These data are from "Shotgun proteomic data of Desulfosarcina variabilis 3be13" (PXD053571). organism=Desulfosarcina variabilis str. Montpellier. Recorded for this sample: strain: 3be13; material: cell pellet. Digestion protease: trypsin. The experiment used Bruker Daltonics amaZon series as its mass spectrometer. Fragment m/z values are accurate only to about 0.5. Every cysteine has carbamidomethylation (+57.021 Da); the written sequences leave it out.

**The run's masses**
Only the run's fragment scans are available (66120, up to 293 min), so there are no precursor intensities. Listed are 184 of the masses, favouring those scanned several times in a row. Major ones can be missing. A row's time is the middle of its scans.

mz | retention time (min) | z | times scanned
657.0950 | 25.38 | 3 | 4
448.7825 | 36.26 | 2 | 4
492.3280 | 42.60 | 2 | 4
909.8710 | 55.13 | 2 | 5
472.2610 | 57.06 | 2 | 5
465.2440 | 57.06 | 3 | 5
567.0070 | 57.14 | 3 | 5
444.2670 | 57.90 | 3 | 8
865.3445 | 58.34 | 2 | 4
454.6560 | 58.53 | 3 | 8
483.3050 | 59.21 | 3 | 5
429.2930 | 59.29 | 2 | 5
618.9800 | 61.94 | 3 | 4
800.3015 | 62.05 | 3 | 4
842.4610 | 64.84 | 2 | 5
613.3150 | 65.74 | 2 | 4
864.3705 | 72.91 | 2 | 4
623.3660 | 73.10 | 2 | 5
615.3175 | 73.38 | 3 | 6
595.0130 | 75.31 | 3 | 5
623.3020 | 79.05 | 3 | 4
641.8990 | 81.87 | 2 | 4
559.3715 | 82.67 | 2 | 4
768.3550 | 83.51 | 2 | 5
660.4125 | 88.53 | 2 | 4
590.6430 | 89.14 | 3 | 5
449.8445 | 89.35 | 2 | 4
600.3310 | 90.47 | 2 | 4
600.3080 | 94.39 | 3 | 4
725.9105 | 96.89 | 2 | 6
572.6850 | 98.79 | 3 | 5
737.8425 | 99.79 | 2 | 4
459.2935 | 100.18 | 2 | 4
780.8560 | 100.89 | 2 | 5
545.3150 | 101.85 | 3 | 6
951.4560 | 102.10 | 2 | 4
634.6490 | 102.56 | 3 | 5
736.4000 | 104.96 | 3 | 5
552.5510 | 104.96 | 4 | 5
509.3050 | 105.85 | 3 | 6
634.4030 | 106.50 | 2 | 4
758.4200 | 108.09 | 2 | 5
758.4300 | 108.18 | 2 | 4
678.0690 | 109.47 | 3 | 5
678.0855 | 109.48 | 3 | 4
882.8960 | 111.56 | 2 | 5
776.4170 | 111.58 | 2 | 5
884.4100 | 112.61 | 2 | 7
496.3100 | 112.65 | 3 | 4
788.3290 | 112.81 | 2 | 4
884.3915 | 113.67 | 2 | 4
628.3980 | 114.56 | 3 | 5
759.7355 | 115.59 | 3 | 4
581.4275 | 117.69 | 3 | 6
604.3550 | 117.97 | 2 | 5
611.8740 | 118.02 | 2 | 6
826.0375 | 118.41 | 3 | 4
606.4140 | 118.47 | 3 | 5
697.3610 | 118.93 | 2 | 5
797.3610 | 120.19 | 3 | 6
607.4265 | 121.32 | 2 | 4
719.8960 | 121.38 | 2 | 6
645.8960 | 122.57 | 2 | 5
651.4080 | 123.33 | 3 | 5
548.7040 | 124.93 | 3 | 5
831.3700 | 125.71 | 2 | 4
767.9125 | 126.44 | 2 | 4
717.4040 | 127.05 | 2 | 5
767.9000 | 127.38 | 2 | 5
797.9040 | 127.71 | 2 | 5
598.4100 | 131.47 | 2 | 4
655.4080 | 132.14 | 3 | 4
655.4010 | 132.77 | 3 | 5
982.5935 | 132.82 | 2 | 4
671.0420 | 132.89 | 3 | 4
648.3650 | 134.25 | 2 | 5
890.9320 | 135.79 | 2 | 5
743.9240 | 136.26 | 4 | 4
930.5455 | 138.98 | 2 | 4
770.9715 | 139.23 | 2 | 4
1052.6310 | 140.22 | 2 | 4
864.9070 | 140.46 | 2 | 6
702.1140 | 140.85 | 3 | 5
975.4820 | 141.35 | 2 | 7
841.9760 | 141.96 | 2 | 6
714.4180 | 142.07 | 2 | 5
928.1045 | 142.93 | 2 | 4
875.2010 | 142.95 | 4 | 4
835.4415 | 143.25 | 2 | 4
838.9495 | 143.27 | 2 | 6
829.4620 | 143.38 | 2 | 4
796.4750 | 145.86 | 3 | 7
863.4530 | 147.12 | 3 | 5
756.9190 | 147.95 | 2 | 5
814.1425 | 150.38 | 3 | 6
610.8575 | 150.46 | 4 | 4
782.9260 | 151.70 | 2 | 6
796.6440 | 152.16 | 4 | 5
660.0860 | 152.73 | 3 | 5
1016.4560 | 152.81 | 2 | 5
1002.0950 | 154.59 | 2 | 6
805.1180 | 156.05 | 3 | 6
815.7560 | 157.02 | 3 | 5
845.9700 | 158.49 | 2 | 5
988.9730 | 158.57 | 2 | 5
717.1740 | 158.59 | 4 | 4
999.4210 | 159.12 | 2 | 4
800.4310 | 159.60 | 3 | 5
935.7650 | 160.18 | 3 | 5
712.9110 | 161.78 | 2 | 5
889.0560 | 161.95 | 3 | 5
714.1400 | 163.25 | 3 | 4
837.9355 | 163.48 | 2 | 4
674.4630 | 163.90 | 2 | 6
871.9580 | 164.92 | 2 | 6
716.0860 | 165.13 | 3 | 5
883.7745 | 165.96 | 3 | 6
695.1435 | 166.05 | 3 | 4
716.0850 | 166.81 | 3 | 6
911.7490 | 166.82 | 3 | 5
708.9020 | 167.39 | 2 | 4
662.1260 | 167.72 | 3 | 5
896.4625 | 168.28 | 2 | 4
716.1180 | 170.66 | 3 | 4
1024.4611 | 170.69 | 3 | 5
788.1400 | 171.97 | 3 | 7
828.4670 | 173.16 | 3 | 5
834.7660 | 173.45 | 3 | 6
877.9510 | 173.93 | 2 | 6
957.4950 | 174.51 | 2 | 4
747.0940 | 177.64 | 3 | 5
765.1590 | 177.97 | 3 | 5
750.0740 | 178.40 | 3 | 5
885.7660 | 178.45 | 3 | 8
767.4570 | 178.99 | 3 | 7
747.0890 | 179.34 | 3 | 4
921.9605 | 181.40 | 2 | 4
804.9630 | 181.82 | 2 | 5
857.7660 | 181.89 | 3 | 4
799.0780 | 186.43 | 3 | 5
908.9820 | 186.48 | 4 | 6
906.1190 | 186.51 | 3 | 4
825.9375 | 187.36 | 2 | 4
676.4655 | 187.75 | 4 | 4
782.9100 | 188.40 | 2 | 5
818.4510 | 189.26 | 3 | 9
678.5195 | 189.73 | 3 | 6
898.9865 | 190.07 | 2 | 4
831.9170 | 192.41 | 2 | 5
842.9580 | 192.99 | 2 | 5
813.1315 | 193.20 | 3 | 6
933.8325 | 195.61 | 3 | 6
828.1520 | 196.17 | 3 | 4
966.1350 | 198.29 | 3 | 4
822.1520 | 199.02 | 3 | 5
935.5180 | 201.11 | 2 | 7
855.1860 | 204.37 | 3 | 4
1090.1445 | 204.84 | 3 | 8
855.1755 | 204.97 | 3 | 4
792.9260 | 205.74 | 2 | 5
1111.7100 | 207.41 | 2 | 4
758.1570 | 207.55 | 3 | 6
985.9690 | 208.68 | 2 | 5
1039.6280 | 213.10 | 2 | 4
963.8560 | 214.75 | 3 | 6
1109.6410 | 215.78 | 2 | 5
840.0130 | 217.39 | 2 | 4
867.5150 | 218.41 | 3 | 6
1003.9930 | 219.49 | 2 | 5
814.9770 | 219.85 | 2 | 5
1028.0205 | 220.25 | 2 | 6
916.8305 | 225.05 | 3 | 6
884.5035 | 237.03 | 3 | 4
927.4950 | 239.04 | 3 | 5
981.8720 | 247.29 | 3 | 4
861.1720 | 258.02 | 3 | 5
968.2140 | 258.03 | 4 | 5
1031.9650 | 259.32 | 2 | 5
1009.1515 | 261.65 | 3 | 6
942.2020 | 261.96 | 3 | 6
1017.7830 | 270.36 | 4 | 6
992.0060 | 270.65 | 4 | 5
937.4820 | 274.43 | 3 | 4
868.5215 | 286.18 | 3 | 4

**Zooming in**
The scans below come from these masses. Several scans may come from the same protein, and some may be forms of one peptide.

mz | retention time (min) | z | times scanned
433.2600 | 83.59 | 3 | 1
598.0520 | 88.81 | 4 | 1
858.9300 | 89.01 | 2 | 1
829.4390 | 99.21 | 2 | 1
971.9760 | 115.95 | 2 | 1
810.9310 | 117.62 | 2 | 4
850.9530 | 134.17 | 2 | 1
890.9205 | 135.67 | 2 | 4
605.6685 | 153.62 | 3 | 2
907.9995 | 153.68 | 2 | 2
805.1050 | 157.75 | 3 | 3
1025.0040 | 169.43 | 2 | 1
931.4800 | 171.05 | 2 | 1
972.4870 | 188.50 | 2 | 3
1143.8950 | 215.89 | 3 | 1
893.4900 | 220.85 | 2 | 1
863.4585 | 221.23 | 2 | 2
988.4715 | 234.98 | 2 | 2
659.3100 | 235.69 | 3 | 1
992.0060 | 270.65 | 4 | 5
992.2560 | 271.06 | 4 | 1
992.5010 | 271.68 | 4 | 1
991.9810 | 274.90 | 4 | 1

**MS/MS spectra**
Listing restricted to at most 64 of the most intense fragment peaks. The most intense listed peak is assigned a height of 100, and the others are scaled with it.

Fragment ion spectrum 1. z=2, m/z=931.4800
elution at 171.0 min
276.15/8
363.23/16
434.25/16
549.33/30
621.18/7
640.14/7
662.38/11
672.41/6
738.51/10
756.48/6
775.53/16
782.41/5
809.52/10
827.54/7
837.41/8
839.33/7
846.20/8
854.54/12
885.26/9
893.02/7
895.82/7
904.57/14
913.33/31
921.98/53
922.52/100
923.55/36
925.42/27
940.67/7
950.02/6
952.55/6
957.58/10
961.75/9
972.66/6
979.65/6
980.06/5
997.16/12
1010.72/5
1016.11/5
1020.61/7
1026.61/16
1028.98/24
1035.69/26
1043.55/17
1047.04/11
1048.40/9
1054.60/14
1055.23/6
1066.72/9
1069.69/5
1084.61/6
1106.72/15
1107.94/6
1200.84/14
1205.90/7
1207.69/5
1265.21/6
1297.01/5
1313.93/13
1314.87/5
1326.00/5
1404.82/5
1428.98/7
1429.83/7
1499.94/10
Peptide call: LGEGTGAAVAMELLDASTR
Assignment confidence: confident, 99%
Annotated peaks: 276.15 y2 | 363.23 y3 | 434.25 y4 | 549.33 y5 | 662.38 y6 | 738.51 b9-18 | 756.48 b9 | 775.53 y7 | 809.52 b10-18 | 827.54 b10 | 904.57 y8 | 922.52 prec-18^2 | 940.67 b11-18 | 1035.69 y9 | 1069.69 b12-18 | 1106.72 y10 | 1200.84 b13 | 1205.90 y11 | 1313.93 b14 | 1314.87 b14 isotope | 1404.82 y14 | 1428.98 b15 | 1429.83 b15 isotope | 1499.94 b16

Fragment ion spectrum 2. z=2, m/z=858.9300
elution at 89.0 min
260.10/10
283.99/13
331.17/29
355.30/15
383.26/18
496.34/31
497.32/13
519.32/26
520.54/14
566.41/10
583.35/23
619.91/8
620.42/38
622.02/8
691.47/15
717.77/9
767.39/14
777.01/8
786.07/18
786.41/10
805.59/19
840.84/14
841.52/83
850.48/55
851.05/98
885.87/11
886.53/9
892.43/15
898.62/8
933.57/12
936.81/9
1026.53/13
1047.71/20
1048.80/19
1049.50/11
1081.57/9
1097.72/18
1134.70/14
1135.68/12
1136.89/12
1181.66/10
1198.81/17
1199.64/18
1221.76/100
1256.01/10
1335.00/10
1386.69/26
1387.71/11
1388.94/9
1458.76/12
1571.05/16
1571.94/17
Peptide call: PADVISSNQNATGMALK
Assignment confidence: confident, 99%
Annotated peaks: 260.10 y2 | 283.99 b3 | 331.17 y3 | 355.30 a4 | 383.26 b4 | 496.34 b5 | 497.32 b5 isotope | 519.32 y5 | 583.35 b6 | 620.42 y6 | 691.47 y7 | 717.77 y14^2 | 767.39 b8-17 | 805.59 y8 | 933.57 y9 | 1026.53 b10 | 1047.71 y10 | 1097.72 b11 | 1134.70 y11 | 1135.68 y11 isotope | 1181.66 b12-17 | 1198.81 b12 | 1221.76 y12 | 1335.00 y13 | 1386.69 b14 | 1387.71 b14 isotope | 1571.05 b16 | 1571.94 b16 isotope

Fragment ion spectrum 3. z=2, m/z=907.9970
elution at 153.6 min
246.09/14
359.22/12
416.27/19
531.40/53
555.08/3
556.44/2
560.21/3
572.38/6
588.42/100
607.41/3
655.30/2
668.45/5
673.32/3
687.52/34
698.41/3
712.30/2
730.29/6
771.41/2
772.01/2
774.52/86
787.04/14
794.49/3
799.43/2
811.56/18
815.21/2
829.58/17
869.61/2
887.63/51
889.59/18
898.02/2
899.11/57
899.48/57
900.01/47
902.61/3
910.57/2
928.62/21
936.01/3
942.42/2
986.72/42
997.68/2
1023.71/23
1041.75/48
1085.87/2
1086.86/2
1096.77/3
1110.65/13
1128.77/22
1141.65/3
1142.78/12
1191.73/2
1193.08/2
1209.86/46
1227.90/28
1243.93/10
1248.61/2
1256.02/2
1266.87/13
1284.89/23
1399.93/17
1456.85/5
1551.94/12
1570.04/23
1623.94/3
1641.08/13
Peptide call: IELSETGVVLSVGDGIAR
Assignment confidence: confident, 99%
Annotated peaks: 359.22 y3 | 416.27 y4 | 531.40 y5 | 572.38 b5 | 588.42 y6 | 687.52 y7 | 774.52 y8 | 787.04 y16^2 | 811.56 b8-18 | 829.58 b8 | 869.61 y9-18 | 887.63 y9 | 899.48 prec-18^2 | 910.57 b9-18 | 928.62 b9 | 986.72 y10 | 1023.71 b10-18 | 1041.75 b10 | 1085.87 y11 | 1110.65 b11-18 | 1128.77 b11 | 1142.78 y12 | 1209.86 b12-18 | 1227.90 b12 | 1243.93 y13 | 1266.87 b13-18 | 1284.89 b13 | 1399.93 b14 | 1456.85 b15 | 1551.94 b16-18 | 1570.04 b16 | 1623.94 b17-17 | 1641.08 b17

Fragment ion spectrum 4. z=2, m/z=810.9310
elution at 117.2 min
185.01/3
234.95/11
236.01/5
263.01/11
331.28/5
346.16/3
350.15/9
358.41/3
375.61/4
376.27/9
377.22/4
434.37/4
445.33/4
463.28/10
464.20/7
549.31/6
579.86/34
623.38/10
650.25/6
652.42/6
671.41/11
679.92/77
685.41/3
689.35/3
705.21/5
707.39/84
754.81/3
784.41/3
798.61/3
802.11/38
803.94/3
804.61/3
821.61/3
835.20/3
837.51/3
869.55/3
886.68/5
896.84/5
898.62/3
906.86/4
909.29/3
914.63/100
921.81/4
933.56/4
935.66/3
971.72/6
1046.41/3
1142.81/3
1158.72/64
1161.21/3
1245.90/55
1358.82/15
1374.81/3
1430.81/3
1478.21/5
Peptide call: YVISPQIIGTDDATK
Assignment confidence: confident, 99%
Annotated peaks: 263.01 b2 | 358.41 b3-18 | 376.27 b3 | 434.37 y4 | 445.33 b4-18 | 463.28 b4 | 549.31 y5 | 579.86 y11^2 | 623.38 y12^2 | 650.25 y6 | 671.41 b6-17 | 679.92 y13^2 | 689.35 y7-18 | 707.39 y7 | 784.41 b7-17 | 802.11 prec-18^2 | 886.68 a8 | 914.63 b8 | 933.56 y9 | 971.72 b9 | 1158.72 y11 | 1245.90 y12 | 1358.82 y13

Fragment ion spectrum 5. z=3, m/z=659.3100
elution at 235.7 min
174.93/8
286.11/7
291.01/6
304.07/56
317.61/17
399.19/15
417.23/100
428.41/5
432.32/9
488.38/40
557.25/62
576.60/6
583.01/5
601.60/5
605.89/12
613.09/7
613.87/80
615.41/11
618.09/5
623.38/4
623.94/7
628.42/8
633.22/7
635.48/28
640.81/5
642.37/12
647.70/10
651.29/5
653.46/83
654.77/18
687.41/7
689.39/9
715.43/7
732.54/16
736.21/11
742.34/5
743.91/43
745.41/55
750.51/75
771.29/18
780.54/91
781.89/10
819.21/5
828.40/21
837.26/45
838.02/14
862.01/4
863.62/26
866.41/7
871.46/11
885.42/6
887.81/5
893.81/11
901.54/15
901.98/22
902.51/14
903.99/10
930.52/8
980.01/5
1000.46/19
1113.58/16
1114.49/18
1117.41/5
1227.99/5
Peptide call: MN[+0.9840]FNSFEEILDFAIER
Assignment confidence: likely, 70%
Alternatives: MNFN[+0.9840]SFEEILDFAIER [unlikely, 25%]
The peaks do not settle the modification site.
Annotated peaks, taking the likeliest candidate: 304.07 y2 | 417.23 y3 | 432.32 y7^2 | 488.38 y4 | 557.25 b9^2 | 613.87 b10^2 | 618.09 y10^2 | 635.48 y5 | 653.46 prec-18^3 | 732.54 y6-18 | 742.34 b6 | 750.51 y6 | 780.54 b13^2 | 837.26 b14^2 | 863.62 y7 | 871.46 b7 | 901.54 b15^2 | 1000.46 b8 | 1113.58 b9

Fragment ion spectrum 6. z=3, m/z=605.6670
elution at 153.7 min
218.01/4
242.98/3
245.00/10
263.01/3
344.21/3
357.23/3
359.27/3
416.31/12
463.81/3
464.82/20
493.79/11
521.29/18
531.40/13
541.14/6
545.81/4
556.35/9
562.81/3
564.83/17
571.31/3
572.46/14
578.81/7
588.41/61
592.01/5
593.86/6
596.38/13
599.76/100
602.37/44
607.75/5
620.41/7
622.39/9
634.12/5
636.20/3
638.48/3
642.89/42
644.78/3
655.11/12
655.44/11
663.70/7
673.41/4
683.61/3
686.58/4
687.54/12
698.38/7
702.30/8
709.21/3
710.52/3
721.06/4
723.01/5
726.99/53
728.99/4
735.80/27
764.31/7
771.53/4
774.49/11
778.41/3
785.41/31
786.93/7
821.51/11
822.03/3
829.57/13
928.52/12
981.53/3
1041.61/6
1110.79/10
The same neutral mass as scan 3, in a different charge state and at about the same time. The peaks in common include scan 3's b10, y3, y4, y5, y6, y7, y8 and y16^2.
Peptide call: IELSETGVVLSVGDGIAR
Assignment confidence: confident, 99%
Annotated peaks: 359.27 y3 | 416.31 y4 | 464.82 b9^2 | 493.79 y10^2 | 521.29 b10^2 | 531.40 y5 | 564.83 b11^2 | 588.41 y6 | 599.76 prec-18^3 | 622.39 y13^2 | 642.89 b13^2 | 655.44 b6-18 | 673.41 b6 | 687.54 y7 | 728.99 b15^2 | 774.49 y8 | 785.41 b16^2 | 786.93 y16^2 | 829.57 b8 | 928.52 b9 | 1041.61 b10 | 1110.79 b11-18

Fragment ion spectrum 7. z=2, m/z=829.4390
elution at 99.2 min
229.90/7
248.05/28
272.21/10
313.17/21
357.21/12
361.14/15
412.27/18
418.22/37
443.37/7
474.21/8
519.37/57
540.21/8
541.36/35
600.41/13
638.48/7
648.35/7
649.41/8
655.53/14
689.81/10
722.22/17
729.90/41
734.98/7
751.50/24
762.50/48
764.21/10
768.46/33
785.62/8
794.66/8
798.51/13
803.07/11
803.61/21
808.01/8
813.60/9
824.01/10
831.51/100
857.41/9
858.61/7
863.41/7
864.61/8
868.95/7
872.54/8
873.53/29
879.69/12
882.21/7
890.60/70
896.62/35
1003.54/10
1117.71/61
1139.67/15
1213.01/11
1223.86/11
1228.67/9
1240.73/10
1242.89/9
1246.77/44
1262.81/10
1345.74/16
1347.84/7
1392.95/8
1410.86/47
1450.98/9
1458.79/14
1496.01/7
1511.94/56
Peptide call: AQIVENIQDQTGLTK
Assignment confidence: confident, 99%
Annotated peaks: 248.05 y2 | 313.17 b3 | 361.14 y3 | 412.27 b4 | 418.22 y4 | 519.37 y5 | 541.36 b5 | 638.48 b6-17 | 655.53 b6 | 729.90 y13^2 | 751.50 b7-17 | 762.50 y7 | 768.46 b7 | 872.54 y8-18 | 873.53 y8-17 | 890.60 y8 | 896.62 b8 | 1003.54 y9 | 1117.71 y10 | 1139.67 b10 | 1228.67 y11-18 | 1240.73 b11 | 1246.77 y11 | 1345.74 y12 | 1392.95 b13-18 | 1410.86 b13 | 1458.79 y13 | 1511.94 b14

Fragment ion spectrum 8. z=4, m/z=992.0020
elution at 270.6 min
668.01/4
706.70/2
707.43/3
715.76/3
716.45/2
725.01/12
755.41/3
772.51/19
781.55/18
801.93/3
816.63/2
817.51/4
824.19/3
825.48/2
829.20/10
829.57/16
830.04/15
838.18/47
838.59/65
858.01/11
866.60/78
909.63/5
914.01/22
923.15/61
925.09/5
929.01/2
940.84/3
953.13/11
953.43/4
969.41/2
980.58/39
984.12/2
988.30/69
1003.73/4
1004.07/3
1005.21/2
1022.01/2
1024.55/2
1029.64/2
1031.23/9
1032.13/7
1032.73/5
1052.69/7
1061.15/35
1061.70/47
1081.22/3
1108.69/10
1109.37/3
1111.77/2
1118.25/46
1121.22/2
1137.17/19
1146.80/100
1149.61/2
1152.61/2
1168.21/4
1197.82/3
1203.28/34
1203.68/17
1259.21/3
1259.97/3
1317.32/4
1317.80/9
Peptide call: LGMNHPMGPLTLADLIGLDTCLAIMETLYEGFKDSK
Assignment confidence: probable, 90%
Annotated peaks: 781.55 b7 or b15^2 | 838.18 b16^2 | 838.59 b8 | 866.60 b17^2 | 923.15 b18^2 | 953.13 y16^2 | 980.58 b19^2 | 1031.23 b20^2 | 1061.15 y18^2 | 1108.69 y19-18^2 | 1137.17 y20-18^2 | 1149.61 b11

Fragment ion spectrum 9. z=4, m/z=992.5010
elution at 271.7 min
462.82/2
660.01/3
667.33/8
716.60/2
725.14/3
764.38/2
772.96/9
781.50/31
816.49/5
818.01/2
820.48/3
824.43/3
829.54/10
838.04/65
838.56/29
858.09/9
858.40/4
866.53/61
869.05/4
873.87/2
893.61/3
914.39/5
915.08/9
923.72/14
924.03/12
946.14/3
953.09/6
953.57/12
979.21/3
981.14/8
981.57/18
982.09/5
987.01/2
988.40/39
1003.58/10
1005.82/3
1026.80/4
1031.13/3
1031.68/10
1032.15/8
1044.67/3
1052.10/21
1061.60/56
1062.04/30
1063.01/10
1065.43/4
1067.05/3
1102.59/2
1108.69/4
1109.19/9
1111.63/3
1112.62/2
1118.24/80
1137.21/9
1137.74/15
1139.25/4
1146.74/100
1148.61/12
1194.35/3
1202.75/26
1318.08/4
Peptide call: LGMNHPMGPLTLADLIGLDTCLAIMETLYEGFKDSK selected as M+2
Assignment confidence: likely, 80%
Alternatives: LGMN[+0.9840]HPMGPLTLADLIGLDTCLAIMETLYEGFKDSK selected as M+1 [unlikely, 10%]
The extra dalton could be deamidation or an isotope peak.
Annotated peaks, taking the likeliest candidate: 781.50 b7 | 816.49 y14^2 | 820.48 b8-18 | 838.04 b16^2 | 838.56 b8 | 866.53 b17^2 | 953.09 y16^2 | 1003.58 y17^2 | 1031.13 b20^2 | 1052.10 y18-18^2 | 1137.21 y20-18^2 | 1202.75 y21^2

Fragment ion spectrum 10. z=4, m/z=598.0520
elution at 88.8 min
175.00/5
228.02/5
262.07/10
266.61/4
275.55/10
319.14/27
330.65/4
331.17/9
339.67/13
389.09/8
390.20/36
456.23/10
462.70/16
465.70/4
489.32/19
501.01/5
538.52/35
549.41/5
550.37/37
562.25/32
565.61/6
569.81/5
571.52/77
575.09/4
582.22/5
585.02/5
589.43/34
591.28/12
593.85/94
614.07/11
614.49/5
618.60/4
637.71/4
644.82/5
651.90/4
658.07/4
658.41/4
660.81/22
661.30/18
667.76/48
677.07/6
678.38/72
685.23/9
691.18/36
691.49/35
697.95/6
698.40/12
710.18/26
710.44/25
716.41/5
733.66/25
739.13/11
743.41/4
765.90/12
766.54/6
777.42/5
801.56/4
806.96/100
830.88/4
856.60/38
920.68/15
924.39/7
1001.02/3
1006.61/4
Peptide call: IVRPSDDKAPESVAFVQCAGSR
Assignment confidence: confident, 99%
Annotated peaks: 262.07 y2 | 319.14 y3 | 339.67 y6^2 | 390.20 y4 | 456.23 b8^2 | 462.70 y8^2 | 489.32 b14^3 or y9-18^2 | 538.52 b15^3 | 550.37 y5 | 571.52 b16^3 | 591.28 y11^2 | 593.85 prec-18^4 | 614.07 b17^3 | 661.30 y6-17 | 667.76 b18^3 | 678.38 y6 | 691.18 b19^3 | 697.95 b13^2 | 710.18 b20^3 | 733.66 b14^2 | 777.42 y7 | 806.96 b15^2 | 856.60 b16^2 | 920.68 b17^2 | 924.39 y8

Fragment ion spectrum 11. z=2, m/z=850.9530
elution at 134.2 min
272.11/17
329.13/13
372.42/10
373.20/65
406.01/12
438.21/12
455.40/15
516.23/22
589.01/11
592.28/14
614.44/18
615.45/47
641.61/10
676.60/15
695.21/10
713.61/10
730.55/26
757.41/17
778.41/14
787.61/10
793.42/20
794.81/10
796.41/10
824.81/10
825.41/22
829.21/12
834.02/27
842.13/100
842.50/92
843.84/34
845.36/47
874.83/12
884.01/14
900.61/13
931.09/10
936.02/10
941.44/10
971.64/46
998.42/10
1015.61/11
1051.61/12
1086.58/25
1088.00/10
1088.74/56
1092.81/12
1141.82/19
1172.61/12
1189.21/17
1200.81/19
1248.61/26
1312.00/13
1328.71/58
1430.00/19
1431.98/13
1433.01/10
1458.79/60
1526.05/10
Peptide call: DGPVFTLDQINKTPR
Assignment confidence: confident, 99%
Annotated peaks: 272.11 y2 | 373.20 y3 | 516.23 b5 | 615.45 y5 | 730.55 b7 | 793.42 y14^2 | 842.13 prec-18^2 | 845.36 b8 | 971.64 y8 | 1086.58 b10 | 1200.81 b11 | 1328.71 b12 | 1431.98 y12 | 1433.01 y12 isotope

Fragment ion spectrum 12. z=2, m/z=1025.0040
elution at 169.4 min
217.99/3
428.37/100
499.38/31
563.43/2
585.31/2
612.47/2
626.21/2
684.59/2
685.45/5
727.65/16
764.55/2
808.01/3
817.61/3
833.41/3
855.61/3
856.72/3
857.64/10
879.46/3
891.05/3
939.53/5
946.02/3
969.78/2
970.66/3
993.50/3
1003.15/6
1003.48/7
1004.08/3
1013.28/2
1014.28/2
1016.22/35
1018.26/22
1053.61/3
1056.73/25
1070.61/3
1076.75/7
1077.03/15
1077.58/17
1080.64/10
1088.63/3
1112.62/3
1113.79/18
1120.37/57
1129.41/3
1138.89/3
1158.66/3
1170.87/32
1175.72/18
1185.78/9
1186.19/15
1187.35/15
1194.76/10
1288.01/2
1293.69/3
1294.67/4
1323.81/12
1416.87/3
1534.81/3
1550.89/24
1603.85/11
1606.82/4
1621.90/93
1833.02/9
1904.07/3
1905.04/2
Peptide call: AYIDVAMDGGSLEDLAPIAK
Assignment confidence: confident, 99%
Annotated peaks: 428.37 y4 | 499.38 y5 | 612.47 y6 | 727.65 y7 | 764.55 b7 | 856.72 y8 | 879.46 b8 | 969.78 y9 | 993.50 b10 | 1016.22 prec-18^2 | 1056.73 y10 | 1080.64 b11 | 1113.79 y11 | 1170.87 y12 | 1175.72 b12-18 | 1294.67 a13 | 1416.87 y14 | 1550.89 b15 | 1603.85 b16-18 | 1621.90 b16

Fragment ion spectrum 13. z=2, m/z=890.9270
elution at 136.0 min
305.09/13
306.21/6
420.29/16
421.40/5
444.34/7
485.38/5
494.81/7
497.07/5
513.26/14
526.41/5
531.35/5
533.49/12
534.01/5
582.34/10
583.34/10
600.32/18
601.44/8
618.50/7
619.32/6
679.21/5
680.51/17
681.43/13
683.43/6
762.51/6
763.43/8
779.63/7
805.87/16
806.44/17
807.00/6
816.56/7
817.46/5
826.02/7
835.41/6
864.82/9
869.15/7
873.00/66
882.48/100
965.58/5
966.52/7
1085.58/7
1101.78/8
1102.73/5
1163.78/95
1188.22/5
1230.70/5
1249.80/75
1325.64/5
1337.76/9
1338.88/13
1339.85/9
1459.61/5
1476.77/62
Peptide call: LGSWSSPTGEVFLDGTK
Assignment confidence: confident, 99%
Annotated peaks: 305.09 y3 | 420.29 y4 | 421.40 y4 isotope | 444.34 b4 | 513.26 b5-18 | 531.35 b5 | 533.49 y5 | 534.01 y10^2 | 582.34 y11^2 | 600.32 b6-18 | 601.44 b6-18 isotope | 618.50 b6 | 680.51 y6 | 779.63 y7 | 805.87 y15^2 | 816.56 b8 | 817.46 b8 isotope | 965.58 y9 | 1101.78 b11 | 1102.73 b11 isotope | 1163.78 y11 | 1230.70 b12-18 | 1337.76 y13 | 1476.77 b14

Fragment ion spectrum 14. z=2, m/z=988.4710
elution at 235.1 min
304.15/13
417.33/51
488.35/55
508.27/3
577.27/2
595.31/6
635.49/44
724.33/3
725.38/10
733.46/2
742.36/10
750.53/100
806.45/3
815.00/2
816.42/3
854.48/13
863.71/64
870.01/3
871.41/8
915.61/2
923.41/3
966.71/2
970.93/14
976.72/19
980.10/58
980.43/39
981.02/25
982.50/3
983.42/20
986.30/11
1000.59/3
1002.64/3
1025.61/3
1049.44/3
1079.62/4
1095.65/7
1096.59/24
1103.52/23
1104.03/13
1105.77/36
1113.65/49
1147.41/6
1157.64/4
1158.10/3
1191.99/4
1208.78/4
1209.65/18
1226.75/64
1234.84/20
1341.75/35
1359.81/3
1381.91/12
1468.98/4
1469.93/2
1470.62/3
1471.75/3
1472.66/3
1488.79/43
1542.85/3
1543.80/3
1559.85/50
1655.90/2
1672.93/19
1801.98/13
Peptide call: MN[+0.9840]FNSFEEILDFAIER
Assignment confidence: likely, 65%
Alternatives: MNFN[+0.9840]SFEEILDFAIER [unlikely, 30%]
The peaks do not settle the modification site.
Annotated peaks, taking the likeliest candidate: 304.15 y2 | 417.33 y3 | 488.35 y4 | 508.27 b4 | 577.27 b5-18 | 595.31 b5 | 635.49 y5 | 724.33 b6-18 | 725.38 b6-17 | 733.46 y6-17 | 742.36 b6 | 750.53 y6 | 854.48 b7-17 | 863.71 y7 | 871.41 b7 | 976.72 y8 | 980.43 prec-17^2 | 982.50 b8-18 | 983.42 b8-17 | 1000.59 b8 | 1095.65 b9-18 | 1096.59 b9-17 | 1105.77 y9 | 1113.65 b9 | 1208.78 b10-18 | 1209.65 b10-17 | 1226.75 b10 | 1234.84 y10 | 1341.75 b11 | 1381.91 y11 | 1468.98 y12 | 1469.93 y12 isotope | 1471.75 b12-17 | 1472.66 b12-17 isotope | 1488.79 b12 | 1542.85 b13-17 | 1543.80 b13-17 isotope | 1559.85 b13 | 1655.90 b14-17 | 1672.93 b14 | 1801.98 b15

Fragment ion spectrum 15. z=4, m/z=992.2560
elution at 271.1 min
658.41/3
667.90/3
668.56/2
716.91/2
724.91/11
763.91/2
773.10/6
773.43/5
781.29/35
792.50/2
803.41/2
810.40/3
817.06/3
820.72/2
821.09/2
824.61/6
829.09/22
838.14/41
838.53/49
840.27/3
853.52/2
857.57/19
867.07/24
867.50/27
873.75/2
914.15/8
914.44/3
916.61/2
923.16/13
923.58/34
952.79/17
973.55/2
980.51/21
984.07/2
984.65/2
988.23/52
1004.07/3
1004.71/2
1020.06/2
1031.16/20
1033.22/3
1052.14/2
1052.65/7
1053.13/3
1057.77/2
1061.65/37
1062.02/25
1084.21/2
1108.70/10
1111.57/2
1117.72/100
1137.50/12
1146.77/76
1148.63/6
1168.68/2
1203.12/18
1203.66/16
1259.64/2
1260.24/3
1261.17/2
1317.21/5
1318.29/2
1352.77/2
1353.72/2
Peptide call: LGMNHPMGPLTLADLIGLDTCLAIMETLYEGFKDSK selected as M+1
Assignment confidence: likely, 75%
Alternatives: LGMN[+0.9840]HPMGPLTLADLIGLDTCLAIMETLYEGFKDSK [unlikely, 15%]
The extra dalton could be deamidation or an isotope peak.
Annotated peaks, taking the likeliest candidate: 724.91 b14^2 | 781.29 b7 | 810.40 y7 | 838.14 b16^2 or b8 | 914.15 b18-18^2 | 923.16 b18^2 | 952.79 y16^2 | 973.55 y8 | 980.51 b19^2 | 1031.16 b20^2 | 1108.70 y19-18^2 | 1117.72 y19^2

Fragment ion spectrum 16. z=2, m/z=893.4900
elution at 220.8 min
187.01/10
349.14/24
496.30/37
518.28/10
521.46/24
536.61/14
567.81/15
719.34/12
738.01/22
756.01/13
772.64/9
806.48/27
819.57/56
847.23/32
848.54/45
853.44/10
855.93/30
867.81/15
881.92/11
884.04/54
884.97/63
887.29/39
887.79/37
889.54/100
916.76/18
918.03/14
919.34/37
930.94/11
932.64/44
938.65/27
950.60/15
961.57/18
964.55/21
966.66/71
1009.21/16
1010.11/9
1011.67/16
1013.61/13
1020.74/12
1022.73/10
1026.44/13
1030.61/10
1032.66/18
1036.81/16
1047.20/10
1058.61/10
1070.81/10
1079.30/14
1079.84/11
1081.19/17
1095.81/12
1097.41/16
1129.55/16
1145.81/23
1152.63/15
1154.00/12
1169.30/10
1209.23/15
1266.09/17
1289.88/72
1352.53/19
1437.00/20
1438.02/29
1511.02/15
Peptide call: NAYFPLFIPVSFLEK selected as M+1
Assignment confidence: possible, 55%
Annotated peaks: 349.14 b3 | 496.30 b4 | 819.57 y7 | 853.44 b7 | 884.04 prec-18^2 | 884.97 prec-17^2 | 932.64 y8 | 938.65 a8 | 966.66 b8 | 1079.84 y9 | 1289.88 y11 | 1437.00 y12

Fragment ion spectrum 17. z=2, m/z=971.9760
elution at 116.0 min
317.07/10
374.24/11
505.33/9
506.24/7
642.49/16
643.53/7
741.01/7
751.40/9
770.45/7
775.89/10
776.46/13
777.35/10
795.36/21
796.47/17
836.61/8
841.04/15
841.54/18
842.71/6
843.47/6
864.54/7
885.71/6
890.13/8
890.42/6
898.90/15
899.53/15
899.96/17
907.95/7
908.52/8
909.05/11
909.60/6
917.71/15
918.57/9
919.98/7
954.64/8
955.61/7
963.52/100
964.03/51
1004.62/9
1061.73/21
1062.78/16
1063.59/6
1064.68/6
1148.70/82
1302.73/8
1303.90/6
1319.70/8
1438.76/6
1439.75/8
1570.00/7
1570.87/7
Peptide call: VYMACGISGSFQHMGGIK
Assignment confidence: confident, 99%
Annotated peaks: 317.07 y3 | 374.24 y4 | 505.33 y5 | 642.49 y6 | 643.53 y6 isotope | 770.45 y7 | 795.36 b7 | 841.04 y16^2 | 864.54 b8-18 | 899.53 y8-18 | 917.71 y8 | 918.57 y8 isotope | 1004.62 y9 | 1061.73 y10 | 1062.78 y10 isotope | 1148.70 y11 | 1438.76 b13 | 1570.00 b14 | 1570.87 b14 isotope

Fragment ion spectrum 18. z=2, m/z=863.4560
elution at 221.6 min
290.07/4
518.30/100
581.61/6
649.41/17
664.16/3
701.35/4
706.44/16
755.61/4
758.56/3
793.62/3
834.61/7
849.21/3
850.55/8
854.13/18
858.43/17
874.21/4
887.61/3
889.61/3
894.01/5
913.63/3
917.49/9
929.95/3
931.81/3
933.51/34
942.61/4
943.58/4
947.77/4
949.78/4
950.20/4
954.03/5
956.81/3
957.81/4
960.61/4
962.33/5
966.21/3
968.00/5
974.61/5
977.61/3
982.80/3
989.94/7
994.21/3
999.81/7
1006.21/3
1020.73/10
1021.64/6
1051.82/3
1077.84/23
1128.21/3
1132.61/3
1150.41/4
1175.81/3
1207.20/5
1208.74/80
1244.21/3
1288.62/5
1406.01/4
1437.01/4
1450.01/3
Peptide call: [-17.0265]-QVNILLENLGMPMDR
Assignment confidence: confident, 99%
Annotated peaks: 518.30 y4 | 649.41 y5 | 706.44 y6 | 758.56 y13^2 | 793.62 b7 | 889.61 b8-18 | 933.51 y8 | 1020.73 b9 | 1021.64 b9 isotope | 1077.84 b10 | 1175.81 y10 | 1208.74 b11

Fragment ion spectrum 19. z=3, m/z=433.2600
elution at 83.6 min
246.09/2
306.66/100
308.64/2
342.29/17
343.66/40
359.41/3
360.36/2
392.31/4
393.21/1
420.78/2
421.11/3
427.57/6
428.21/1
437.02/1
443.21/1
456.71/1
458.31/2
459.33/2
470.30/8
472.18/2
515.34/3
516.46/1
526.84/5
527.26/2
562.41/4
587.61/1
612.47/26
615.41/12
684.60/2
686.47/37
Peptide call: RVEMVAPGVIAR
Assignment confidence: confident, 99%
Annotated peaks: 306.66 y6^2 | 342.29 y7^2 or y3-17 | 343.66 b6^2 | 359.41 y3 | 421.11 b8^2 | 427.57 prec-18^3 | 470.30 b9^2 | 515.34 y5 | 526.84 b10^2 | 612.47 y6 | 615.41 b5 | 686.47 b6

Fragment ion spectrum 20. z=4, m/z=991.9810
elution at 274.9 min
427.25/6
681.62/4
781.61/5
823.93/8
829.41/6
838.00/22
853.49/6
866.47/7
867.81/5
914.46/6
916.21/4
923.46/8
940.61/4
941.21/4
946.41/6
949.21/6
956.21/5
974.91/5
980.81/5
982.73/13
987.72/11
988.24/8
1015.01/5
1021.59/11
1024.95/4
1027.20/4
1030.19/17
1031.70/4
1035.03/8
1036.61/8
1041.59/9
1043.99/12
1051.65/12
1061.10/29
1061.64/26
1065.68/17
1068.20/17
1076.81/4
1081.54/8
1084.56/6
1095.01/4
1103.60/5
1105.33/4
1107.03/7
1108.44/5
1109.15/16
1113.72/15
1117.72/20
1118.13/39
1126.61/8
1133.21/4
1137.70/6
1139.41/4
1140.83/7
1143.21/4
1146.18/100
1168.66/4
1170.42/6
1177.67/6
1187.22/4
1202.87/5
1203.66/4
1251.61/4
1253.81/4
Same precursor as scan 8, but 4 min later. Shared peaks include scan 8's b16^2, b18^2 and y18^2.
Peptide call: LGMNHPMGPLTLADLIGLDTCLAIMETLYEGFKDSK
Assignment confidence: probable, 90%
Annotated peaks: 838.00 b16^2 | 923.46 b18^2 | 987.72 prec-18^4 | 1061.10 y18^2 | 1117.72 y19^2 | 1146.18 y20^2

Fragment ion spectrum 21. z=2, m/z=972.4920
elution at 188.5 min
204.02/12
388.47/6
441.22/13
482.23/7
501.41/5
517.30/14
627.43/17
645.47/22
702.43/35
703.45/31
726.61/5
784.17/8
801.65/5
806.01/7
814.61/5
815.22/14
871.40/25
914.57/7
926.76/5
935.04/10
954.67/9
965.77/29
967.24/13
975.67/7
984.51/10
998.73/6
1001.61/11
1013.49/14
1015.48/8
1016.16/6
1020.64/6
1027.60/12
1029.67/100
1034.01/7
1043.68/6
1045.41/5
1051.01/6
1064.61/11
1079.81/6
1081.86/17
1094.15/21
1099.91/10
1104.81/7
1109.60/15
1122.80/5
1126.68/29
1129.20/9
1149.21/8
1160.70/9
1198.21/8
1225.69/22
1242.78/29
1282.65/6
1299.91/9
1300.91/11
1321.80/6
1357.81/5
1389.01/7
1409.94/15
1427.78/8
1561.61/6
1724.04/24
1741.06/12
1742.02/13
Peptide call: QAAITADLMDIVGGAEALKG
Assignment confidence: confident, 99%
Annotated peaks: 388.47 y4 | 517.30 y5 | 627.43 y7-18 | 645.47 y7 | 702.43 y8 | 801.65 y9 | 914.57 y10 | 935.04 b19^2 | 1013.49 b10-17 | 1029.67 y11 | 1126.68 b11-17 | 1160.70 y12 | 1225.69 b12-17 | 1242.78 b12 | 1282.65 b13-17 | 1409.94 b15-18 | 1427.78 b15 | 1724.04 b18-17 | 1741.06 b18 | 1742.02 b18 isotope

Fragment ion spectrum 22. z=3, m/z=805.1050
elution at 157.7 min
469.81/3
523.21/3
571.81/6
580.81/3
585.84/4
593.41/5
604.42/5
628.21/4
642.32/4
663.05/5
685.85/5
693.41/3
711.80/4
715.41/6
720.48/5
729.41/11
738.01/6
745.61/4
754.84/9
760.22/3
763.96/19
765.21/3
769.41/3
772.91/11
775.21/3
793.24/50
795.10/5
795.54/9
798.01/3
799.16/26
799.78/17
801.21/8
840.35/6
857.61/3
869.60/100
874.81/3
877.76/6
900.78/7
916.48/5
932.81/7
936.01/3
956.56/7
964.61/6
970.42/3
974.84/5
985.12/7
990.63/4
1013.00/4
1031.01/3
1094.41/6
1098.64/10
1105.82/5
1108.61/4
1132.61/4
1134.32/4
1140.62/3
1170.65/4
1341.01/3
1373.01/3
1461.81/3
Peptide call: GIGAAAMGYGHAIISSSPIDVNLAK
Assignment confidence: probable, 90%
Annotated peaks: 585.84 b13^2 | 685.85 b15^2 | 729.41 b16^2 | 763.96 b17-18^2 | 772.91 b17^2 | 799.16 prec-18^3 | 869.60 y8 | 956.56 y9 | 985.12 b21^2 | 1098.64 b23^2 | 1134.32 b24^2 | 1170.65 b13

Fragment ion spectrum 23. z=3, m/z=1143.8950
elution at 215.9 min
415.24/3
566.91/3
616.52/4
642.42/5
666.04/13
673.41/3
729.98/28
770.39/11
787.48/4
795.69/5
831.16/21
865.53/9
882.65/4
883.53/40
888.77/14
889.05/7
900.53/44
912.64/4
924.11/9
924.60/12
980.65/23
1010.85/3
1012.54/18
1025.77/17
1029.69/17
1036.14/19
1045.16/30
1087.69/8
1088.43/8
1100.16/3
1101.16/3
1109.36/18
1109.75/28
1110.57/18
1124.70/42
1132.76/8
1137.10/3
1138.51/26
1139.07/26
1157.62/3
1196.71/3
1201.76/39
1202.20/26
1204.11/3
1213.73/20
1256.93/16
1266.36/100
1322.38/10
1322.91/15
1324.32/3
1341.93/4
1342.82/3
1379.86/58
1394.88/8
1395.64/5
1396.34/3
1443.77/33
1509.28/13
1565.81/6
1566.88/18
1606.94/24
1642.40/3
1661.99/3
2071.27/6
Peptide call: GIEDEENIEIAQELADAMGAVVSCSRPIVDAK
Assignment confidence: confident, 99%
Annotated peaks: 415.24 b4 | 566.91 y10^2 | 642.42 y6 | 666.04 y12^2 | 673.41 b6 | 729.98 y14^2 | 770.39 b7-17 | 787.48 b7 | 831.16 y16^2 | 882.65 b8-18 | 883.53 b8-17 | 888.77 y17^2 | 900.53 b8 | 924.11 y18^2 | 980.65 y19^2 | 1012.54 b9-17 | 1029.69 b9 | 1036.14 y20-18^2 | 1045.16 y20^2 | 1109.36 y21^2 | 1124.70 b10-18 | 1132.76 y10 | 1196.71 b11-17 | 1213.73 b11 | 1256.93 y24-18^2 | 1322.38 y25^2 | 1341.93 b12 | 1342.82 b12 isotope | 1394.88 b26^2 | 1566.88 b14-17 | 1606.94 b30^2 | 1642.40 b31^2 | 2071.27 y20-18

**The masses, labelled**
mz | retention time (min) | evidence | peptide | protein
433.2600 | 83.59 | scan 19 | RVEMVAPGVIAR | atpA
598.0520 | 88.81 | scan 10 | IVRPSDDKAPESVAFVQCAGSR | Heterodisulfide reductase subunit A (A0A5K7ZVP1)
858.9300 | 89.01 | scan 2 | PADVISSNQNATGMALK | Heterodisulfide reductase subunit A (A0A5K7ZVP1)
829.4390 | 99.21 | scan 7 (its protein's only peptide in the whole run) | AQIVENIQDQTGLTK | Integration host factor subunit alpha (A0A5K7ZYS4) (rests on one peptide)
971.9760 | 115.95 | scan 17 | VYMACGISGSFQHMGGIK | Electron transfer flavoprotein subunit alpha (A0A5K8A0V7)
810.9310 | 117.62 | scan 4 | YVISPQIIGTDDATK | Heterodisulfide reductase subunit A (A0A5K7ZVP1)
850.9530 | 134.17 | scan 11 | DGPVFTLDQINKTPR | Heterodisulfide reductase subunit F (A0A5K7Z998)
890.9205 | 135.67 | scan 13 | LGSWSSPTGEVFLDGTK | Acyl-CoA dehydrogenase (A0A5K8A1H6)
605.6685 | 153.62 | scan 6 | IELSETGVVLSVGDGIAR | atpA
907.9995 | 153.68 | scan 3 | IELSETGVVLSVGDGIAR | atpA
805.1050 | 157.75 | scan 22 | GIGAAAMGYGHAIISSSPIDVNLAK | CO dehydrogenase/acetyl-CoA synthase delta subunit TIM barrel domain-containing protein (A0A5K7ZYR5)
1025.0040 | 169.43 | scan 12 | AYIDVAMDGGSLEDLAPIAK | CO dehydrogenase/acetyl-CoA synthase delta subunit TIM barrel domain-containing protein (A0A5K7ZYR5)
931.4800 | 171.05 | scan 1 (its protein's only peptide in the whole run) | LGEGTGAAVAMELLDASTR | cobT (rests on one peptide)
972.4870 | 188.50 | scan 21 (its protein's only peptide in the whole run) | QAAITADLMDIVGGAEALKG | ATP synthase gamma chain (A0A5K7ZZH4) (rests on one peptide)
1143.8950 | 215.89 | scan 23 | GIEDEENIEIAQELADAMGAVVSCSRPIVDAK | Electron transfer flavoprotein subunit alpha (A0A5K8A0V7)
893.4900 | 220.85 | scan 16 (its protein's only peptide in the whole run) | NAYFPLFIPVSFLEK selected as M+1 (uncertain) | proS, if the peptide is right (rests on one peptide)
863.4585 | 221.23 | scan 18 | [-17.0265]-QVNILLENLGMPMDR | CO dehydrogenase/acetyl-CoA synthase delta subunit TIM barrel domain-containing protein (A0A5K7ZYR5)
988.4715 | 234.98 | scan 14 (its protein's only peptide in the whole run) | MN[+0.9840]FNSFEEILDFAIER (site uncertain) | Rubrerythrin (A0A5K7ZS36) (rests on one peptide)
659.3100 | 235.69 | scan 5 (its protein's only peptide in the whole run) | MN[+0.9840]FNSFEEILDFAIER (site uncertain) | Rubrerythrin (A0A5K7ZS36) (rests on one peptide)
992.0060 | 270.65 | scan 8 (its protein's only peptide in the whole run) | LGMNHPMGPLTLADLIGLDTCLAIMETLYEGFKDSK | 3-hydroxybutyryl-CoA dehydrogenase (A0A5K7ZUE1) (rests on one peptide)
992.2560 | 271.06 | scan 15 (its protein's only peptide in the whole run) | LGMNHPMGPLTLADLIGLDTCLAIMETLYEGFKDSK selected as M+1 (uncertain) | 3-hydroxybutyryl-CoA dehydrogenase (A0A5K7ZUE1) (rests on one peptide)
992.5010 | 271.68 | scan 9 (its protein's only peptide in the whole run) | LGMNHPMGPLTLADLIGLDTCLAIMETLYEGFKDSK selected as M+2 (uncertain) | 3-hydroxybutyryl-CoA dehydrogenase (A0A5K7ZUE1) (rests on one peptide)
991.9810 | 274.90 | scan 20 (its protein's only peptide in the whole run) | LGMNHPMGPLTLADLIGLDTCLAIMETLYEGFKDSK | 3-hydroxybutyryl-CoA dehydrogenase (A0A5K7ZUE1) (rests on one peptide)

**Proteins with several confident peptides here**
- Scans 2, 4 and 10: 3 peptides of Heterodisulfide reductase subunit A (DSCO28_47920, A0A5K7ZVP1, Desulfosarcina ovata). These scans cover residues 152-166, 237-258 and 401-417 of its 425 residues.
- Scans 3, 6 and 19: 2 peptides of ATP synthase subunit alpha (atpA, A0A5K7ZZS8, Desulfosarcina ovata). These scans cover residues 23-40 and 128-139 of its 505 residues.
- Scans 12, 18 and 22: 3 peptides of CO dehydrogenase/acetyl-CoA synthase delta subunit TIM barrel domain-containing protein (DSCO28_59750, A0A5K7ZYR5, Desulfosarcina ovata). These scans cover residues 165-204 and 307-326 of its 528 residues.
- Scans 17 and 23: 2 peptides of Electron transfer flavoprotein subunit alpha (DSCO28_67810, A0A5K8A0V7, Desulfosarcina ovata). These scans cover residues 213-244 and 263-280 of its 322 residues.